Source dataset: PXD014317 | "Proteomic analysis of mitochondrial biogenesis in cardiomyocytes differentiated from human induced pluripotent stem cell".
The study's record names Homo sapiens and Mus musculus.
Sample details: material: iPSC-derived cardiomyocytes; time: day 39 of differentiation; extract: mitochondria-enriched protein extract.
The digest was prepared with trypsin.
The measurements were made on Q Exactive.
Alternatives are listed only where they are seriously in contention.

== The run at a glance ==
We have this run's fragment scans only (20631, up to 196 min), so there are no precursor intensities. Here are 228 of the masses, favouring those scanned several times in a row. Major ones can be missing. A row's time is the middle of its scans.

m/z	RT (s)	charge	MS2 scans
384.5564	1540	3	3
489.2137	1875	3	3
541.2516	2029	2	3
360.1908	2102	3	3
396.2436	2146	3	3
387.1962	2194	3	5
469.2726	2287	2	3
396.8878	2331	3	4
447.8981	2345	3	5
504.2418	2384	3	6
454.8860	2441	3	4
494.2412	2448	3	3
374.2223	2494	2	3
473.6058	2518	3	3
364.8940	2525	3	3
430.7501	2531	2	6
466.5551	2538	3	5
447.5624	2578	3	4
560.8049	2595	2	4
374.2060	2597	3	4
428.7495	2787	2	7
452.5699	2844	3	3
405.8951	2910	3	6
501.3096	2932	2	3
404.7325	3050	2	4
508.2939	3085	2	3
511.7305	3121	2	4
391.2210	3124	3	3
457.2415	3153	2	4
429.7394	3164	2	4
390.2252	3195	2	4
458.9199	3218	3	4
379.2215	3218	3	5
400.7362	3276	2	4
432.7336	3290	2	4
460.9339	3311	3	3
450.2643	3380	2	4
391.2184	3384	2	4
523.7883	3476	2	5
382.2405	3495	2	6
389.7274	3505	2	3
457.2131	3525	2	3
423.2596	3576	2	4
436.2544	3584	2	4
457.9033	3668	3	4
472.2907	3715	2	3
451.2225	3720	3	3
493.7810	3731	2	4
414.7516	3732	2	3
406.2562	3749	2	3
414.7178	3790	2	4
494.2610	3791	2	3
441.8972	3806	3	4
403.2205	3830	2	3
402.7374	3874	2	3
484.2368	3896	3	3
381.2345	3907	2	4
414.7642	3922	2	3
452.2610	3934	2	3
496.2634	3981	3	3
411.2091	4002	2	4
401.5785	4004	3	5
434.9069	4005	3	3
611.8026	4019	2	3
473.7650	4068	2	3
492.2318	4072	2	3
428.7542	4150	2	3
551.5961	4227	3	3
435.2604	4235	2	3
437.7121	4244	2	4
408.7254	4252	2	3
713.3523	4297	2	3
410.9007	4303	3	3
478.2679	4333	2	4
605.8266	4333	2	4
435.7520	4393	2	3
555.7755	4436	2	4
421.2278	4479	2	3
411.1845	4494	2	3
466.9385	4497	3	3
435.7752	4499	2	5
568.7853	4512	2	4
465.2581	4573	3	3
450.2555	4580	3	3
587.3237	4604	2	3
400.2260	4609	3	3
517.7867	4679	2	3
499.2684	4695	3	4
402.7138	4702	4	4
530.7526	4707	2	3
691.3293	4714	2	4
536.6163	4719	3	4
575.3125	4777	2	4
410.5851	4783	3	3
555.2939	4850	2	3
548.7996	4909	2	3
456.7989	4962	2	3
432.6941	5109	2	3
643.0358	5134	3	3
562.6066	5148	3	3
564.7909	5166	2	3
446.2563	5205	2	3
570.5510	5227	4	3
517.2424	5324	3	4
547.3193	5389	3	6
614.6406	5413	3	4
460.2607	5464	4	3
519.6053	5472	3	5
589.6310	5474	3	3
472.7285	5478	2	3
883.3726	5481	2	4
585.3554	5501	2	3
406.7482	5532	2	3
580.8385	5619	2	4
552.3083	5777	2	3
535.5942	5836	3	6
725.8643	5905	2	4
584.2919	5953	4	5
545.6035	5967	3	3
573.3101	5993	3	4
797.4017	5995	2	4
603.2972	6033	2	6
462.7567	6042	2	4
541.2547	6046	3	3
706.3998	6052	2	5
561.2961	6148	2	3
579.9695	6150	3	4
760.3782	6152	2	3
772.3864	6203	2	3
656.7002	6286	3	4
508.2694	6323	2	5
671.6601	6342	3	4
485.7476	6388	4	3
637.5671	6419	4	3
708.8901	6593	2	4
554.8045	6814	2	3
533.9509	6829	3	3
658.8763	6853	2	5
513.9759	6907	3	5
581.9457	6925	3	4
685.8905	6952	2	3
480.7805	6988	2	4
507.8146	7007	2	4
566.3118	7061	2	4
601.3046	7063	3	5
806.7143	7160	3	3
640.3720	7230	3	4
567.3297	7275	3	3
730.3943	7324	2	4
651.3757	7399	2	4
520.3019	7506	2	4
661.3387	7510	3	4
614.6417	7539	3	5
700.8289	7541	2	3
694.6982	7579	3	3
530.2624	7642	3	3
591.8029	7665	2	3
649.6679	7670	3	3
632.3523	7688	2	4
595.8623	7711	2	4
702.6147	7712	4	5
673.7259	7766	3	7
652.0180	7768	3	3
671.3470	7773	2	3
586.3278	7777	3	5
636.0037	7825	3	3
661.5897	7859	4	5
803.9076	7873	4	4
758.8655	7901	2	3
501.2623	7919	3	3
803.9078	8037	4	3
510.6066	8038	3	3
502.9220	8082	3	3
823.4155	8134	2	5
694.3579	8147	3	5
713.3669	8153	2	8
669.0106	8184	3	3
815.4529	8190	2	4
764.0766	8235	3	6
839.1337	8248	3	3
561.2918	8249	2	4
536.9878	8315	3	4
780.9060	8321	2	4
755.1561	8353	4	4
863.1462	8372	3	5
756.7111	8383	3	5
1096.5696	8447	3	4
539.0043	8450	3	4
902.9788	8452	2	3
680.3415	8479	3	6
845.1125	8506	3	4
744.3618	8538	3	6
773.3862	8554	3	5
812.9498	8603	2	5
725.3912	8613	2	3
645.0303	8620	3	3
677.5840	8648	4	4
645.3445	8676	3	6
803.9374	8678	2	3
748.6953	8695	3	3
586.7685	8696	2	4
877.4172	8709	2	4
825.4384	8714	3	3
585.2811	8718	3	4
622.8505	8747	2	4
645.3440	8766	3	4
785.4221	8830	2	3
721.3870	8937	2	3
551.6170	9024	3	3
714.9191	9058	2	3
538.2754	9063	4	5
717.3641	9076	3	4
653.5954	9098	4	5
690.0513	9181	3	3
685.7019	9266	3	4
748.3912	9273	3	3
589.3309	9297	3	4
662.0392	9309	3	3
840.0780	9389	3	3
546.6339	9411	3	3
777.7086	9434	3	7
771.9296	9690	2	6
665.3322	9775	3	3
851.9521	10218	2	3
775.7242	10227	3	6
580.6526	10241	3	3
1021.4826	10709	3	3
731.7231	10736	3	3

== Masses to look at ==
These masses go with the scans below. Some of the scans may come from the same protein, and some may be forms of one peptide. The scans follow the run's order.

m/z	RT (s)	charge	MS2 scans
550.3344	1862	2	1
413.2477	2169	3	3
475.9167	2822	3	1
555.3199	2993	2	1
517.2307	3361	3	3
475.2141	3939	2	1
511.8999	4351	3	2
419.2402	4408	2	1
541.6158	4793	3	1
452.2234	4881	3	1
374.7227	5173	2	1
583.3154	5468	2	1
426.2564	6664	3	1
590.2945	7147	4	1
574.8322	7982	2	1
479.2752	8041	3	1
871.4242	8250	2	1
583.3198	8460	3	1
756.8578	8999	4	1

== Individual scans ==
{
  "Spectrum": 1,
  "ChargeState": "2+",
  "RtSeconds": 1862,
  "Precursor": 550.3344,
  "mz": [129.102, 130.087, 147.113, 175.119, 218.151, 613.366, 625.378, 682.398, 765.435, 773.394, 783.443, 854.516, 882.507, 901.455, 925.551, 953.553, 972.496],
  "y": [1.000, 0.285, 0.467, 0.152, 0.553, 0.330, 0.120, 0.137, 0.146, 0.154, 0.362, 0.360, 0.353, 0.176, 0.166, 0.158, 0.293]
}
ID: RLQQVGTVAK
Chance of being right: 99%
Competing matches: -
From: Mitochondrial amidoxime reducing component 2 (MTARC2, Q969Z3)
Matched peaks: 129.102 y1-18 | 130.087 y1-17 | 147.113 y1 | 218.151 y2 | 625.378 b5 | 682.398 b6 | 765.435 b7-18 | 783.443 b7 | 854.516 a8 | 882.507 b8 | 925.551 y9-18 | 953.553 b9

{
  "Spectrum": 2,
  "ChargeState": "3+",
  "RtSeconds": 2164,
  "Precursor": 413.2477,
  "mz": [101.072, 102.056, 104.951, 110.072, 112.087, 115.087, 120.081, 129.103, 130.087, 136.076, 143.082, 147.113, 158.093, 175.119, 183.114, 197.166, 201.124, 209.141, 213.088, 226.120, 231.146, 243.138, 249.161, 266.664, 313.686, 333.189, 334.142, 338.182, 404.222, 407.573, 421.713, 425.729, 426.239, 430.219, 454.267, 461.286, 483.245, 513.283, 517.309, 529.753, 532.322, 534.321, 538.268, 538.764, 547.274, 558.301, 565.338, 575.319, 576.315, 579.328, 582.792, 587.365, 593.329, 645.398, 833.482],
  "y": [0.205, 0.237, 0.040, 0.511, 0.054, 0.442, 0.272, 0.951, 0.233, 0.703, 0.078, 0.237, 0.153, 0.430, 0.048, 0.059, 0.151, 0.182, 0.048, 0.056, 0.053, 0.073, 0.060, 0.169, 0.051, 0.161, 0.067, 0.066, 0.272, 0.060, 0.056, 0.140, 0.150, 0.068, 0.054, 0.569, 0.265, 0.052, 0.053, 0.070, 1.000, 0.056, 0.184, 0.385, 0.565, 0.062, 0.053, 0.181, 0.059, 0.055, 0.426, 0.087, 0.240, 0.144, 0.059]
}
ID: KIYSTLAGTRK
Chance of being right: 99%
Competing matches: -
From: Electrogenic aspartate/glutamate antiporter SLC25A12, mitochondrial (SLC25A12, O75746) (or a close relative)
Matched peaks: 112.087 Imm-R-17 | 129.103 y1-18 | 130.087 y1-17 | 136.076 Imm-Y | 147.113 y1 | 231.146 y4^2 | 266.664 y5^2 | 407.573 precursor-17^3 | 461.286 y4 | 532.322 y5 | 565.338 a5 | 575.319 b5-18 | 593.329 b5 | 645.398 y6 | 833.482 y8

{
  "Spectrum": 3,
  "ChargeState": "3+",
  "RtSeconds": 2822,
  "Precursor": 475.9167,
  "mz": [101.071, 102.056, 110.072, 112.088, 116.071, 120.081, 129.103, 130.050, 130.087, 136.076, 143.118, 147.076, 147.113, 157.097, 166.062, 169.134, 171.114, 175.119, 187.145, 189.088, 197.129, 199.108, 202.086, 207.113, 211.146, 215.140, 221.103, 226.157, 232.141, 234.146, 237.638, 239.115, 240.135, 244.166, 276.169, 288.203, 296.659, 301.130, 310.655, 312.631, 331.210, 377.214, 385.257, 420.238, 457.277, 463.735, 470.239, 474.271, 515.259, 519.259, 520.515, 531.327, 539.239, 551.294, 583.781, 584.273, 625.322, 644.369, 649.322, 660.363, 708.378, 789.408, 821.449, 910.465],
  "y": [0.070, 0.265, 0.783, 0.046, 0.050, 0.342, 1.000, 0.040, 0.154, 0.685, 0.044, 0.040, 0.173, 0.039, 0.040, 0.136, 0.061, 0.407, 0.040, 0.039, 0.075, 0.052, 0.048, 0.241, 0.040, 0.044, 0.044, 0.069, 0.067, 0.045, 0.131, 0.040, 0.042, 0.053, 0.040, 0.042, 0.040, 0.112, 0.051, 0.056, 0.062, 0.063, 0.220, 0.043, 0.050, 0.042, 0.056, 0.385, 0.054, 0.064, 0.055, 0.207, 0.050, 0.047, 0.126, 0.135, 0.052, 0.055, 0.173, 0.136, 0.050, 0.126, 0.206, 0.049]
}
ID: KLEEHEESLVGR
Chance of being right: 99%
Competing matches: -
From: Golgin subfamily B member 1 (GOLGB1, Q14789)
Matched peaks: 102.056 Imm-E | 110.072 Imm-H | 112.088 Imm-R-17 | 175.119 y1 | 232.141 y2 | 310.655 b5-17^2 | 331.210 y3 | 463.735 y8^2 | 470.239 precursor-17^3 | 519.259 y9-18^2 | 531.327 y5 | 583.781 y10-18^2 | 584.273 y10-17^2 | 649.322 y11^2 | 660.363 y6 | 789.408 y7

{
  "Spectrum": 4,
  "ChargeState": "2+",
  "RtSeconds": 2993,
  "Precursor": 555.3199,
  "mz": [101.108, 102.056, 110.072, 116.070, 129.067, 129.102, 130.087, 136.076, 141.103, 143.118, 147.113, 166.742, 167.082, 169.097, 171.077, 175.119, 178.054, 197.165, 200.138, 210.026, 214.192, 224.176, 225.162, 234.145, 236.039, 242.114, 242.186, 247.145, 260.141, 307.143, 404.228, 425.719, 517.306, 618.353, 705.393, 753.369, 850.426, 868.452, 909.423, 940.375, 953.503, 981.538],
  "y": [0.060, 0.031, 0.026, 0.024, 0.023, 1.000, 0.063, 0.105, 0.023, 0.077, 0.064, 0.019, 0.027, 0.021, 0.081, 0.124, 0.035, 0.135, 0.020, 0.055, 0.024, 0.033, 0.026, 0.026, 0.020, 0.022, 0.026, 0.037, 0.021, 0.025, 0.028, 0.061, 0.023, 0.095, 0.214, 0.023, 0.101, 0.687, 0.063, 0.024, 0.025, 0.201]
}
Relative to scan 2, this peptide measures about 128.10 Da lighter. Moved by the same mass: scan 2's y5 to 404.228 (y4 here), y6 to 517.306 (y5 here), y8 to 705.393 (y7 here).
ID: KIYSTLAGTR
Chance of being right: 99%
Competing matches: -
From: Electrogenic aspartate/glutamate antiporter SLC25A12, mitochondrial (SLC25A12, O75746) (or a close relative)
Matched peaks: 101.108 a1 | 129.067 internal-AG | 136.076 Imm-Y | 175.119 y1 | 214.192 a2 | 224.176 b2-18 | 225.162 b2-17 | 242.186 b2 | 404.228 y4 | 425.719 y8-18^2 | 517.306 y5 | 618.353 y6 | 705.393 y7 | 850.426 y8-18 | 868.452 y8 | 981.538 y9

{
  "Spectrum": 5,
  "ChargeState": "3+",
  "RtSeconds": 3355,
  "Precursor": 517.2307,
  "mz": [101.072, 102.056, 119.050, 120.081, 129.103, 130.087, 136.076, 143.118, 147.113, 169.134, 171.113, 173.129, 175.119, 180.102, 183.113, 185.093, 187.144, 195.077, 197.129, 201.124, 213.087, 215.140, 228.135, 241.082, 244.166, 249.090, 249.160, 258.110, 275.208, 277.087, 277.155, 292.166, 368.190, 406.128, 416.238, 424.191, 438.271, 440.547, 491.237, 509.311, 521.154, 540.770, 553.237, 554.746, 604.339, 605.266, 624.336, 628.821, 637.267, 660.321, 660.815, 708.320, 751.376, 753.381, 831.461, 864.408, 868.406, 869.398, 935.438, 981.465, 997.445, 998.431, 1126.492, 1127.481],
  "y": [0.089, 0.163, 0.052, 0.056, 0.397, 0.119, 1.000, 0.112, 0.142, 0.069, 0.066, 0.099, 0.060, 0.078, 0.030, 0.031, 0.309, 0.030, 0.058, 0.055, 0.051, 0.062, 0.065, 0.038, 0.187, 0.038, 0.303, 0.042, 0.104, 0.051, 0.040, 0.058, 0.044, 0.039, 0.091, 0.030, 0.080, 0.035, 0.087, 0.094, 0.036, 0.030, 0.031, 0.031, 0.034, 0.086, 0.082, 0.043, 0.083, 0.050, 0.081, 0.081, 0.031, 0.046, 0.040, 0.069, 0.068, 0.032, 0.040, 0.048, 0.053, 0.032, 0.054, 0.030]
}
ID: YLM[Oxidation]EEDEDAYKK
Chance of being right: 99%
Competing matches: -
From: Large ribosomal subunit protein uL18 (RPL5, P46777)
Matched peaks: 102.056 Imm-E | 129.103 y1-18 | 130.087 y1-17 | 136.076 Imm-Y | 147.113 y1 | 249.090 internal-M[Oxidation]E-28 | 249.160 a2 | 275.208 y2 | 277.087 internal-M[Oxidation]E | 277.155 b2 | 292.166 internal-YK | 368.190 y6-18^2 | 406.128 internal-M[Oxidation]EE | 424.191 b3 | 438.271 y3 | 509.311 y4 | 521.154 internal-M[Oxidation]EED | 553.237 b4 | 554.746 y9-18^2 | 605.266 y10-64^2 | 624.336 y5 | 637.267 y10^2 | 753.381 y6 | 868.406 y7 | 997.445 y8 | 1126.492 y9

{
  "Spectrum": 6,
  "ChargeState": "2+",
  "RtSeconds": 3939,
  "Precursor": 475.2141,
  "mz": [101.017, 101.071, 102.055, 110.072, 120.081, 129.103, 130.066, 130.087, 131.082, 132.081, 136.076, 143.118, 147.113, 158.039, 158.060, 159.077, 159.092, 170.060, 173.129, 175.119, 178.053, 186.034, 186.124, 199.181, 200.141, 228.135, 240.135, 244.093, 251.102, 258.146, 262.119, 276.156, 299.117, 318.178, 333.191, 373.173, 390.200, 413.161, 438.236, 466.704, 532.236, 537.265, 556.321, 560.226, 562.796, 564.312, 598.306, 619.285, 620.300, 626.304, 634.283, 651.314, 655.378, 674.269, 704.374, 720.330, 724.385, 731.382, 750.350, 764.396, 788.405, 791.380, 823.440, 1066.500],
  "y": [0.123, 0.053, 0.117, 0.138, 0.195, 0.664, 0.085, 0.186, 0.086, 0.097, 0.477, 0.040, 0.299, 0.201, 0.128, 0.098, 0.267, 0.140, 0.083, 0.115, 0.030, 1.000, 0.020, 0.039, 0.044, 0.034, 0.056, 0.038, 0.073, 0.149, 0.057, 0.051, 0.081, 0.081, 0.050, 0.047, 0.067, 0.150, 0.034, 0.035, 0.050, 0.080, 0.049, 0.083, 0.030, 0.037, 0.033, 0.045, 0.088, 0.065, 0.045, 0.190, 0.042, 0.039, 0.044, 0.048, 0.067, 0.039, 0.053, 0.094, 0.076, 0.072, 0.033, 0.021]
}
ID: QHM[Oxidation]FNEK
Chance of being right: 98%
Competing matches: -
From: Adhesion G-protein coupled receptor G2 (ADGRG2, Q8IZP9)
Matched peaks: 101.071 a1 | 102.055 Imm-E | 110.072 Imm-H | 120.081 Imm-F | 129.103 y1-18 | 130.087 y1-17 | 147.113 y1 | 258.146 y2-18 | 276.156 y2 | 373.173 y3-17 | 390.200 y3 | 413.161 b3 | 466.704 precursor-17^2 | 532.236 a4 | 537.265 y4 | 560.226 b4 | 620.300 y5-64 | 674.269 b5

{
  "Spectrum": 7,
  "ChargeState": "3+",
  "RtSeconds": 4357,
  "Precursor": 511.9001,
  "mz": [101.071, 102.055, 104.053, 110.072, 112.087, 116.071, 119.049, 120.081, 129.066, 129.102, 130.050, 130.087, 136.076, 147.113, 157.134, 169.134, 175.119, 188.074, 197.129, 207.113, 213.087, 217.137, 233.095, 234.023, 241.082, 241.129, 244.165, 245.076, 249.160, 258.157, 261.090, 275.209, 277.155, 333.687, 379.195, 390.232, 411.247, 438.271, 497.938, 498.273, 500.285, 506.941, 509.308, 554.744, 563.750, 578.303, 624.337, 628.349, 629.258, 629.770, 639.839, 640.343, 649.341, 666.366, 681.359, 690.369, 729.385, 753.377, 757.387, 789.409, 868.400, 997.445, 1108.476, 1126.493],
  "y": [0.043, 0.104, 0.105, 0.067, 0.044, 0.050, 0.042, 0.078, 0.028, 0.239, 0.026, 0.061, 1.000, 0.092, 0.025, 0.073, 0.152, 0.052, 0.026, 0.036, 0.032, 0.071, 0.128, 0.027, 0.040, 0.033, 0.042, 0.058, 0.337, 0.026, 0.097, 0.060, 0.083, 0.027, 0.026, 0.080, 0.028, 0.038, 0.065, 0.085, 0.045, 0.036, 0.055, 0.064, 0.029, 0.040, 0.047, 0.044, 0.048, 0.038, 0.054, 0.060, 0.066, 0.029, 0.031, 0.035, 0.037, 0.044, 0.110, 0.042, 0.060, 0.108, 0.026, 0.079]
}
Against scan 5, the neutral mass is about 15.99 Da lighter. The peaks in common include scan 5's y2, y3, y4, y5, y6, y7, y8 and y9.
ID: YLMEEDEDAYKK
Chance of being right: 99%
Competing matches: -
From: Large ribosomal subunit protein uL18 (RPL5, P46777)
Matched peaks: 102.055 Imm-E | 104.053 Imm-M | 129.102 y1-18 | 130.087 y1-17 | 136.076 Imm-Y | 147.113 y1 | 233.095 internal-ME-28 | 245.076 internal-ED | 249.160 a2 | 261.090 internal-ME | 275.209 y2 | 277.155 b2 | 438.271 y3 | 509.308 y4 | 554.744 y9-18^2 | 563.750 y9^2 | 624.337 y5 | 753.377 y6 | 868.400 y7 | 997.445 y8 | 1108.476 y9-18 | 1126.493 y9

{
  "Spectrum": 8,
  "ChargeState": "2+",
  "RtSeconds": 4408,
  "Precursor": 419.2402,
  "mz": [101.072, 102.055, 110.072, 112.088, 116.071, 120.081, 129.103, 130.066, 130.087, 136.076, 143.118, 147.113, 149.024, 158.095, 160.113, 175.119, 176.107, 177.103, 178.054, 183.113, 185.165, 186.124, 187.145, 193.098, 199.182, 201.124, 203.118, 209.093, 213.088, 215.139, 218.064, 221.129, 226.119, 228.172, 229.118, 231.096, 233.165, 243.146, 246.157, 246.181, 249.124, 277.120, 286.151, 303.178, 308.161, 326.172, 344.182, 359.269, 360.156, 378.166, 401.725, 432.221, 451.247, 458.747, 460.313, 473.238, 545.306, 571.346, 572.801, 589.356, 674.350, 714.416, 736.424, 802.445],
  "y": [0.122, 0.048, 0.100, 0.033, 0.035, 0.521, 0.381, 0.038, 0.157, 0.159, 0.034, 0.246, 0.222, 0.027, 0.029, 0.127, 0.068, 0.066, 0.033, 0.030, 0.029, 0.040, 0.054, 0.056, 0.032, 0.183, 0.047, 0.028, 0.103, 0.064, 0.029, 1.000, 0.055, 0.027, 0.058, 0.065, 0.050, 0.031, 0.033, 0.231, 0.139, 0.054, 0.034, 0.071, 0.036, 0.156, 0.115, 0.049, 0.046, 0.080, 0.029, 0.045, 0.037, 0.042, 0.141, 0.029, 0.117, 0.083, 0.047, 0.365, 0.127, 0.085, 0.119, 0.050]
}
ID: TFETIVK
Chance of being right: 99%
Competing matches: -
From: Interferon-induced GTP-binding protein Mx1 (MX1, P20591)
Matched peaks: 102.055 Imm-E | 120.081 Imm-F | 129.103 y1-18 | 130.087 y1-17 | 147.113 y1 | 187.145 internal-TI-28 | 213.088 internal-ET-18 | 215.139 internal-TI | 221.129 a2 | 228.172 y2-18 | 231.096 internal-ET | 246.181 y2 | 249.124 b2 | 277.120 internal-FE | 326.172 internal-ETI-18 | 344.182 internal-ETI | 359.269 y3 | 360.156 b3-18 | 378.166 b3 | 460.313 y4 | 571.346 y5-18 | 589.356 y5 | 736.424 y6

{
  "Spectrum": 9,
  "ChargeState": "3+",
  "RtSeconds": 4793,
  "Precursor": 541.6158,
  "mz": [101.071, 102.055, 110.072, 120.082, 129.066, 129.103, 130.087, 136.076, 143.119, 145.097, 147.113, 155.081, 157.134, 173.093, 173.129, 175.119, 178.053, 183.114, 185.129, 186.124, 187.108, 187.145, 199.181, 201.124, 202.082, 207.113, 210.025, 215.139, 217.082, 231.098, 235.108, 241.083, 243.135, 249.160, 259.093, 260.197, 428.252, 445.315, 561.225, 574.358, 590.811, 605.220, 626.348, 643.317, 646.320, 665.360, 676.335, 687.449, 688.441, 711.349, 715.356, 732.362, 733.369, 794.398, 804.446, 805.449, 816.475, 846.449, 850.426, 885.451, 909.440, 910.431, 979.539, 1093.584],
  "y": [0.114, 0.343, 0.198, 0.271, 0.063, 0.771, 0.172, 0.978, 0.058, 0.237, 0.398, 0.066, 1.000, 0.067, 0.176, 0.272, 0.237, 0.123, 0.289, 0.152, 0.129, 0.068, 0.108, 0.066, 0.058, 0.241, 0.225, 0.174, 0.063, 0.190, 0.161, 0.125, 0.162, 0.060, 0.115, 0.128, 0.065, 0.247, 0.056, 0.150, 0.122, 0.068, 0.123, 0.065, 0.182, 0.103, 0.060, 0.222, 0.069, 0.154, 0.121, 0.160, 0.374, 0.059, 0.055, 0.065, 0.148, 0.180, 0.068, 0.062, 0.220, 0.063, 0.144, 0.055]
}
ID: ALEESNYELEGKIK
Chance of being right: 99%
Competing matches: -
From: Keratin, type I cytoskeletal 10 (KRT10, P13645) (or a close relative), a common contaminant
Matched peaks: 102.055 Imm-E | 129.103 y1-18 | 130.087 y1-17 | 136.076 Imm-Y | 147.113 y1 | 157.134 a2 | 185.129 b2 | 260.197 y2 | 428.252 internal-LEGK | 445.315 y4 | 574.358 y5 | 590.811 y10^2 | 646.320 y11-18^2 | 687.449 y6 | 711.349 y12-17^2 | 816.475 y7 | 979.539 y8 | 1093.584 y9

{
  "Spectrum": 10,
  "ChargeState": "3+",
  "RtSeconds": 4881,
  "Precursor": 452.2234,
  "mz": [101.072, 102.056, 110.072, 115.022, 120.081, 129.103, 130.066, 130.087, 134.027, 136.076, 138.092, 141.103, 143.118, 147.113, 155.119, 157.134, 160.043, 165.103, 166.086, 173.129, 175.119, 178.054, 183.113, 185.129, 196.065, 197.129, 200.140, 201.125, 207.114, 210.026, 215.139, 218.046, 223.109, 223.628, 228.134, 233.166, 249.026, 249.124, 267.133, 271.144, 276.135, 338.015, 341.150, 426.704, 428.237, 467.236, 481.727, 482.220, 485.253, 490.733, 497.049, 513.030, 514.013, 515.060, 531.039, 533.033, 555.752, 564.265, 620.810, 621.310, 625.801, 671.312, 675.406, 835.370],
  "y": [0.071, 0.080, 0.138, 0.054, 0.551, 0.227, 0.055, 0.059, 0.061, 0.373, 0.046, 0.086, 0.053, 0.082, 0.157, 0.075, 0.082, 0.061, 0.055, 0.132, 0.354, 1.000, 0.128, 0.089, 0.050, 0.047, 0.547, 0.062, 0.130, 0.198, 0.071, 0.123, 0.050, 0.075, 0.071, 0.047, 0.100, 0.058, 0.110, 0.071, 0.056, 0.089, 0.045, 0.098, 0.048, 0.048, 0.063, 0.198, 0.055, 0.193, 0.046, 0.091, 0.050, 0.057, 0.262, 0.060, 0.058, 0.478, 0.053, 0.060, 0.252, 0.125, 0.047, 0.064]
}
ID: NLFQQYDRDR
Chance of being right: 99%
Competing matches: -
From: Peflin (PEF1, Q9UBV8)
Matched peaks: 101.072 Imm-Q | 120.081 Imm-F | 136.076 Imm-Y | 175.119 y1 | 200.140 a2 | 223.628 y3^2 | 228.134 b2 | 426.704 y6^2 | 428.237 y3-18 | 481.727 y7-18^2 | 482.220 y7-17^2 | 485.253 b4-18 | 490.733 y7^2 | 555.752 y8-17^2 | 564.265 y8^2 | 620.810 y9^2 | 621.310 y9^2 13C | 835.370 y6-17

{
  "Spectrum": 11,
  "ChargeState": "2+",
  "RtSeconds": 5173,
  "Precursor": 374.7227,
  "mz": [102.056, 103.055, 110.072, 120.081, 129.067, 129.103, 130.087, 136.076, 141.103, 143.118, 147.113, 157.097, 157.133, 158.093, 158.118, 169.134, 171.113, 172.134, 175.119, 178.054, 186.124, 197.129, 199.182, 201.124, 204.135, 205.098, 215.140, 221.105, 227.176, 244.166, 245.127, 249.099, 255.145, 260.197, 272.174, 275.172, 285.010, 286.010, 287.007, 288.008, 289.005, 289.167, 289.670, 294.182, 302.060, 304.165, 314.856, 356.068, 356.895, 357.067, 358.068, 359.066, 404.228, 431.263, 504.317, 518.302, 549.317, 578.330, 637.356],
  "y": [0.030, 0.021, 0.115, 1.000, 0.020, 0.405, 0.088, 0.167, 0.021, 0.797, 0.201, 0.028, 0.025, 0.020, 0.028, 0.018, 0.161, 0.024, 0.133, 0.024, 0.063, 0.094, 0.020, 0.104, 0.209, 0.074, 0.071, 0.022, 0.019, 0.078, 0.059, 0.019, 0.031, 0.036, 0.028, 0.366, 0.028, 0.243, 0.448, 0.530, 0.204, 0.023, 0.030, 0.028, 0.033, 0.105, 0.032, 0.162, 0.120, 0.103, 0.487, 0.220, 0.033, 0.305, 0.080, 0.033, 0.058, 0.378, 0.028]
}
ID: GLFGVAGK
Chance of being right: 98%
Competing matches: -
From: Peroxidasin homolog (PXDN, Q92626)
Matched peaks: 120.081 Imm-F | 129.067 internal-AG | 129.103 y1-18 | 130.087 y1-17 | 143.118 a2 | 147.113 y1 | 157.097 internal-GV | 171.113 b2 | 186.124 y2-18 | 204.135 y2 | 205.098 internal-FG | 275.172 y3 | 289.670 y6^2 | 304.165 internal-FGV | 431.263 y5 | 578.330 y6

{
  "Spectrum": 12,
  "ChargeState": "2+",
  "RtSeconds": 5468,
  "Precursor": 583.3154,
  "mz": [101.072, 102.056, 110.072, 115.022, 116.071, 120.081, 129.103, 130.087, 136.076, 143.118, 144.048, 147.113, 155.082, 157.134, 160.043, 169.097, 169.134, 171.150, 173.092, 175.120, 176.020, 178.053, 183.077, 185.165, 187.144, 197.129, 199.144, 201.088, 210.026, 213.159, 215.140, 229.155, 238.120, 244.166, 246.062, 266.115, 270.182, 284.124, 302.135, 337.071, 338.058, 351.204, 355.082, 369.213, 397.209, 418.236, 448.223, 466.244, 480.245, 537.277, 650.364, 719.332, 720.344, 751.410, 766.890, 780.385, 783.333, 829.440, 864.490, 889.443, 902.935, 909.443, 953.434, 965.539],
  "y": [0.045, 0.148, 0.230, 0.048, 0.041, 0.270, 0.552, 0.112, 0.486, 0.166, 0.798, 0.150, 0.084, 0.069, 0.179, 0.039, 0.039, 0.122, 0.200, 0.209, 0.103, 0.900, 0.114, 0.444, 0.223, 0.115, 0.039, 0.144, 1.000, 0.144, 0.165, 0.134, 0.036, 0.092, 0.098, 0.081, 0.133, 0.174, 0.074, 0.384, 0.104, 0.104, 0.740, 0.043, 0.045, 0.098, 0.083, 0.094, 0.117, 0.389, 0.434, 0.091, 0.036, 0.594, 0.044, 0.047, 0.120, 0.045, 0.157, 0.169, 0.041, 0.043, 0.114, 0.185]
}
ID: EATLTIAQYR
Chance of being right: 99%
Competing matches: -
From: Acyl-CoA dehydrogenase family member 11 (ACAD11, Q709F0)
Matched peaks: 101.072 Imm-Q | 102.056 a1 | 136.076 Imm-Y | 173.092 a2 | 175.120 y1 | 183.077 b2-18 | 201.088 b2 | 284.124 b3-18 | 302.135 b3 | 397.209 b4-18 | 466.244 y3 | 537.277 y4 | 650.364 y5 | 751.410 y6 | 864.490 y7 | 965.539 y8

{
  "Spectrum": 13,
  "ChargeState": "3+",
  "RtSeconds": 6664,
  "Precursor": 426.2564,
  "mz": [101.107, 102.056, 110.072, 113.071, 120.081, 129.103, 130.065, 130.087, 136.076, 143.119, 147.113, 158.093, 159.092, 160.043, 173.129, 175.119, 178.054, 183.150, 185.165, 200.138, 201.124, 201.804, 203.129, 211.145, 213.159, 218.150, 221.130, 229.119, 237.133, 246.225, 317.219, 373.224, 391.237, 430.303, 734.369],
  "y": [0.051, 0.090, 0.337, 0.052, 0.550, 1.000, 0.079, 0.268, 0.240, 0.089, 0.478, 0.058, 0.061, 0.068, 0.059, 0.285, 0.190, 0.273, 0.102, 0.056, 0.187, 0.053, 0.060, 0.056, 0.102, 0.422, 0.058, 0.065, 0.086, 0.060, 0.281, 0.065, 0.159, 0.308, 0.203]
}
ID: KYVLDDLIVAK
Chance of being right: 99%
Competing matches: -
From: Exocyst complex component 3 (EXOC3, O60645)
Matched peaks: 101.107 a1 | 129.103 y1-18 | 130.087 y1-17 | 136.076 Imm-Y | 147.113 y1 | 185.165 internal-VL-28 | 200.138 y2-18 | 201.124 y2-17 | 213.159 internal-VL | 218.150 y2 | 229.119 internal-LD | 317.219 y3 | 373.224 b3-18 | 391.237 b3 | 430.303 y4 | 734.369 b6

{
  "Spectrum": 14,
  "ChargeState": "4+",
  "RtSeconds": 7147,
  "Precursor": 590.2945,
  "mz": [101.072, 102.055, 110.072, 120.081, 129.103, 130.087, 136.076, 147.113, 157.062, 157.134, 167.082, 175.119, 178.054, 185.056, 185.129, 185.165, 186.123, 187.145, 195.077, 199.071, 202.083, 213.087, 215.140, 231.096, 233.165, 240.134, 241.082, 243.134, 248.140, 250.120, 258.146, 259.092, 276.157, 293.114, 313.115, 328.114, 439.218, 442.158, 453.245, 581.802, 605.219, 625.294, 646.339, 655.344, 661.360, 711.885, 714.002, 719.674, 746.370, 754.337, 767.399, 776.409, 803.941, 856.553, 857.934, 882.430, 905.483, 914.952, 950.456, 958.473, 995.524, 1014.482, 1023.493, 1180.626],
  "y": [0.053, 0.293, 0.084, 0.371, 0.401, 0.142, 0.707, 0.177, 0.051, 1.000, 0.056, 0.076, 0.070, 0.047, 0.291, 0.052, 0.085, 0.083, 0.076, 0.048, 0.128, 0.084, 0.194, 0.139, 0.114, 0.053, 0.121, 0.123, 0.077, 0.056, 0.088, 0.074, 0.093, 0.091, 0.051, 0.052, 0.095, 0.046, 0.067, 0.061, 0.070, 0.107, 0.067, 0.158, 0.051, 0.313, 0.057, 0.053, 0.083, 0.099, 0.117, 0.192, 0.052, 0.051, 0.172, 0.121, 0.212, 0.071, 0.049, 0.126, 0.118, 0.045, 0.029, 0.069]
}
Against scan 9, the neutral mass is about 735.32 Da heavier. Shared peaks include that scan's b2 and y1. Shifted by that mass, divided by the ion's charge: that scan's y2 to 995.524 (y7 here), y4 to 1180.626 (y9 here), y10^2 to 958.473 (y15^2 here).
ID: ALEESNYELEGKIKEWYEK
Chance of being right: 99%
Competing matches: -
From: Keratin, type I cytoskeletal 10 (KRT10, P13645) (or a close relative), a common contaminant
Matched peaks: 102.055 Imm-E | 129.103 y1-18 | 130.087 y1-17 | 136.076 Imm-Y | 147.113 y1 | 157.134 a2 | 185.129 b2 | 186.123 internal-GK | 202.083 internal-SN | 215.140 internal-LE-28 | 231.096 internal-EE-28 | 241.082 internal-EE-18 | 243.134 internal-LE | 258.146 y2-18 | 259.092 internal-EE | 276.157 y2 | 293.114 internal-YE | 439.218 y3 | 625.294 y4 | 646.339 y10-18^2 | 655.344 y10^2 | 711.885 y11^2 | 754.337 y5 | 767.399 y12-18^2 | 776.409 y12^2 | 857.934 y13^2 | 882.430 y6 | 914.952 y14^2 | 958.473 y15^2 | 995.524 y7 | 1014.482 y16-17^2 | 1180.626 y9

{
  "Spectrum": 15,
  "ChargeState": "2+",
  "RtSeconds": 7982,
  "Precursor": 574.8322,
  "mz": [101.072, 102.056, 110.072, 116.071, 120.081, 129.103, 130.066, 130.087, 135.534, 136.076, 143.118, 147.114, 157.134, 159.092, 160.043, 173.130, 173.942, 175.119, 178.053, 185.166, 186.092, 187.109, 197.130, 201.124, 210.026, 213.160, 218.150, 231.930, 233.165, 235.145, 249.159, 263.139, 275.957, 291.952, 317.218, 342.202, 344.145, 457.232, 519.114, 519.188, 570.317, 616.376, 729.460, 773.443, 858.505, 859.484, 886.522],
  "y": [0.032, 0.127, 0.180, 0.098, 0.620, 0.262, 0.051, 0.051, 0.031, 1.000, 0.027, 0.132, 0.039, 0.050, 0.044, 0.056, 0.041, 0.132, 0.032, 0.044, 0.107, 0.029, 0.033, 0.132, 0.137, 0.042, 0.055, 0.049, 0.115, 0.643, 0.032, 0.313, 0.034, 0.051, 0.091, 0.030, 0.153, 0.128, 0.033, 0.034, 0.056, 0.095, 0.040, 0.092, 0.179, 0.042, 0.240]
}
Compared with scan 13, this peptide measures about 128.10 Da lighter. Recurring here: scan 13's y1, y2 and y3. Shifted by that mass: scan 13's b3 to 263.139 (b2 here).
ID: YVLDDLIVAK
Chance of being right: 99%
Competing matches: -
From: Exocyst complex component 3 (EXOC3, O60645)
Matched peaks: 129.103 y1-18 | 130.087 y1-17 | 136.076 Imm-Y | 147.114 y1 | 185.166 internal-VL-28 | 201.124 y2-17 | 213.160 internal-VL | 218.150 y2 | 235.145 a2 | 263.139 b2 | 317.218 y3 | 342.202 internal-DLI | 344.145 internal-LDD | 457.232 internal-LDDL | 773.443 y7 | 886.522 y8

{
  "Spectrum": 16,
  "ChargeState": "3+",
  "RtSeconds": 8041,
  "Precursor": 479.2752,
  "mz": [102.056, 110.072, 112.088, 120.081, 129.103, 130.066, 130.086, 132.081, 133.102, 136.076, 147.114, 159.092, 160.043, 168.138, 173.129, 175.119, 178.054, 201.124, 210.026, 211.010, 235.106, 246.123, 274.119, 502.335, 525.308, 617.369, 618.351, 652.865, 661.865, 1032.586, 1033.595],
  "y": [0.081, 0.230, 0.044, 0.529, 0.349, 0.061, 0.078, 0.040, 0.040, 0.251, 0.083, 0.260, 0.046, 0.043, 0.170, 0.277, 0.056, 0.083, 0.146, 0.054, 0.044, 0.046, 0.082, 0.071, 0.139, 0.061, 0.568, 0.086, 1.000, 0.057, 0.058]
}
ID: ISWYLRDIITR
Chance of being right: 99%
Competing matches: -
From: Delta(3,5)-Delta(2,4)-dienoyl-CoA isomerase, mitochondrial (ECH1, Q13011)
Matched peaks: 112.088 Imm-R-17 | 136.076 Imm-Y | 159.092 Imm-W | 173.129 a2 | 175.119 y1 | 201.124 b2 | 246.123 internal-SW-28 | 274.119 internal-SW | 502.335 y4 | 525.308 y8^2 | 617.369 y5 | 618.351 y9^2 | 652.865 y10-18^2 | 661.865 y10^2 | 1032.586 y8-17 | 1033.595 y8-17 13C

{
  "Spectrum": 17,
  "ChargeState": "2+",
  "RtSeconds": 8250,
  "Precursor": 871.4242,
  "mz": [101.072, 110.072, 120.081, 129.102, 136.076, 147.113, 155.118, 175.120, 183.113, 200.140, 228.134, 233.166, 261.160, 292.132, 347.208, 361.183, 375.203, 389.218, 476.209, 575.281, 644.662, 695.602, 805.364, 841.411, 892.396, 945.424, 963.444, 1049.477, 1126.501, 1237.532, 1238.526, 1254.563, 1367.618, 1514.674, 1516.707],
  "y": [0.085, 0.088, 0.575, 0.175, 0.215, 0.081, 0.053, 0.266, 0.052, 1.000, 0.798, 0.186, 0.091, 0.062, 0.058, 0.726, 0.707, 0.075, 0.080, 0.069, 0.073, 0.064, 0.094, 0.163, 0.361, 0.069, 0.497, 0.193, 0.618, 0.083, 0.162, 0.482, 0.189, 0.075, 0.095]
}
ID: NIFLQYASTEVDGER
Chance of being right: 99%
Competing matches: -
From: Electrogenic aspartate/glutamate antiporter SLC25A12, mitochondrial (SLC25A12, O75746)
Matched peaks: 101.072 Imm-Q | 120.081 Imm-F | 136.076 Imm-Y | 175.120 y1 | 200.140 a2 | 228.134 b2 | 233.166 internal-IF-28 | 261.160 internal-IF | 292.132 internal-QY | 347.208 a3 | 361.183 y3 | 375.203 b3 | 389.218 internal-FLQ | 476.209 y4 | 575.281 y5 | 805.364 y7 | 892.396 y8 | 945.424 y9-18 | 963.444 y9 | 1126.501 y10 | 1237.532 y11-17 | 1254.563 y11 | 1367.618 y12

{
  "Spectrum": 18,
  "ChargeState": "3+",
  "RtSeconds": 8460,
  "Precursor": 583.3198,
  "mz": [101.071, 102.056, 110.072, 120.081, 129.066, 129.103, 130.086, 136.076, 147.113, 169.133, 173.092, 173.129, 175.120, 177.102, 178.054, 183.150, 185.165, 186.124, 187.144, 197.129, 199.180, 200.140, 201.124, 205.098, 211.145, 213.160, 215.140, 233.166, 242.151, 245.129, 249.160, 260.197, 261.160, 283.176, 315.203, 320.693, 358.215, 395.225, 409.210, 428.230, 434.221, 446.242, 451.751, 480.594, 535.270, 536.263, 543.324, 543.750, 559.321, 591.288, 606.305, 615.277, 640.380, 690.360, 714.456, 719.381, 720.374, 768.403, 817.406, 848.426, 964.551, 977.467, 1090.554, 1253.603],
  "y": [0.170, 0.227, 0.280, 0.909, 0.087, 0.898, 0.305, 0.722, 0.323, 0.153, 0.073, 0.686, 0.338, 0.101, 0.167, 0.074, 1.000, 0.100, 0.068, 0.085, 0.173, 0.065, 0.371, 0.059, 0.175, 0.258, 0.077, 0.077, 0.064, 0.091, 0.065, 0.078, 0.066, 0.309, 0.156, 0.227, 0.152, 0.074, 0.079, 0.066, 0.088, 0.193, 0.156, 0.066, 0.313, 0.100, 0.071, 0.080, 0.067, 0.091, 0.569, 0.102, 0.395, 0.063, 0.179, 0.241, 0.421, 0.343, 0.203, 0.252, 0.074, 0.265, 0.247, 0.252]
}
ID: VLPGKYLEEIATQMR
Chance of being right: 99%
Competing matches: -
From: ATP-dependent 6-phosphofructokinase, platelet type (PFKP, Q01813)
Matched peaks: 101.071 Imm-Q | 102.056 Imm-E | 136.076 Imm-Y | 175.120 y1 | 185.165 a2 | 213.160 b2 | 283.176 internal-PGK | 320.693 b6-18^2 | 434.221 y3 | 446.242 internal-PGKY | 535.270 y4 | 606.305 y5 | 640.380 b6-18 | 719.381 y6 | 768.403 y13^2 | 848.426 y7 | 977.467 y8 | 1090.554 y9 | 1253.603 y10

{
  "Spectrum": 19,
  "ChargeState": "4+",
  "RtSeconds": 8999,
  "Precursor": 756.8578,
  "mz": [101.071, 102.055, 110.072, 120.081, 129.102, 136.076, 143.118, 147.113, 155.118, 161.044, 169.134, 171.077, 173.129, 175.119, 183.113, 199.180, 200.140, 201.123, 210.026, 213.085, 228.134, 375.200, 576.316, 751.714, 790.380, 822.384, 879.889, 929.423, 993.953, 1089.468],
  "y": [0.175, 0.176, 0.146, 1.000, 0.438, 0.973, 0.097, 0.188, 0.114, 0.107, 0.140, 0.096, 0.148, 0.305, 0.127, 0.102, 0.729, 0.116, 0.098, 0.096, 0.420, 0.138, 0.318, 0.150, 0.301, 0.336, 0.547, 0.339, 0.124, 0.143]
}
Compared with scan 17, this peptide measures about 1282.57 Da heavier. Recurring here: that scan's b2, b3 and y1.
ID: NIFLQYASTEVDGERYM[Oxidation]TPEDFVQR
Chance of being right: 90%
Competing matches: -
From: Electrogenic aspartate/glutamate antiporter SLC25A12, mitochondrial (SLC25A12, O75746)
Matched peaks: 101.071 Imm-Q | 102.055 Imm-E | 120.081 Imm-F | 136.076 Imm-Y | 175.119 y1 | 200.140 a2 | 228.134 b2 | 375.200 b3 | 790.380 y13-64^2 | 822.384 y13^2 | 879.889 y14^2 | 929.423 y15^2 | 993.953 y16^2

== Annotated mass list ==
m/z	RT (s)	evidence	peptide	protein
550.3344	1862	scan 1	RLQQVGTVAK	MTARC2
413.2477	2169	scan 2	KIYSTLAGTRK	SLC25A12 (or a close relative)
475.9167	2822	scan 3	KLEEHEESLVGR	GOLGB1
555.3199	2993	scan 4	KIYSTLAGTR	SLC25A12 (or a close relative)
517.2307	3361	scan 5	YLM[Oxidation]EEDEDAYKK	RPL5
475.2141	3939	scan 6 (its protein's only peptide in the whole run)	QHM[Oxidation]FNEK	ADGRG2 (rests on one peptide)
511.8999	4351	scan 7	YLMEEDEDAYKK	RPL5
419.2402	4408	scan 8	TFETIVK	MX1
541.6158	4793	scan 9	ALEESNYELEGKIK	KRT10 (or a close relative), a contaminant
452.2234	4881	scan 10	NLFQQYDRDR	PEF1
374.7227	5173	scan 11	GLFGVAGK	PXDN
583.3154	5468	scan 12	EATLTIAQYR	ACAD11
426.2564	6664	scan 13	KYVLDDLIVAK	EXOC3
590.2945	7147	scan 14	ALEESNYELEGKIKEWYEK	KRT10 (or a close relative), a contaminant
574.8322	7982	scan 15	YVLDDLIVAK	EXOC3
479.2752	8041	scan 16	ISWYLRDIITR	ECH1
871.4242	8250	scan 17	NIFLQYASTEVDGER	SLC25A12
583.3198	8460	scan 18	VLPGKYLEEIATQMR	PFKP
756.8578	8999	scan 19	NIFLQYASTEVDGERYM[Oxidation]TPEDFVQR	SLC25A12

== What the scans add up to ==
- Scans 2, 4, 17 and 19: 4 peptides of Electrogenic aspartate/glutamate antiporter SLC25A12, mitochondrial (SLC25A12, O75746). These scans cover residues 18-42 and 234-244 of its 678 residues. 2 of the peptides could also come from a close relative.
- Scans 9 and 14: 2 peptides of Keratin, type I cytoskeletal 10 (KRT10, P13645), a common contaminant. These scans cover residues 166-184 of its 584 residues.
- Scans 13 and 15: 2 peptides of Exocyst complex component 3 (EXOC3, O60645). These scans cover residues 284-294 of its 745 residues.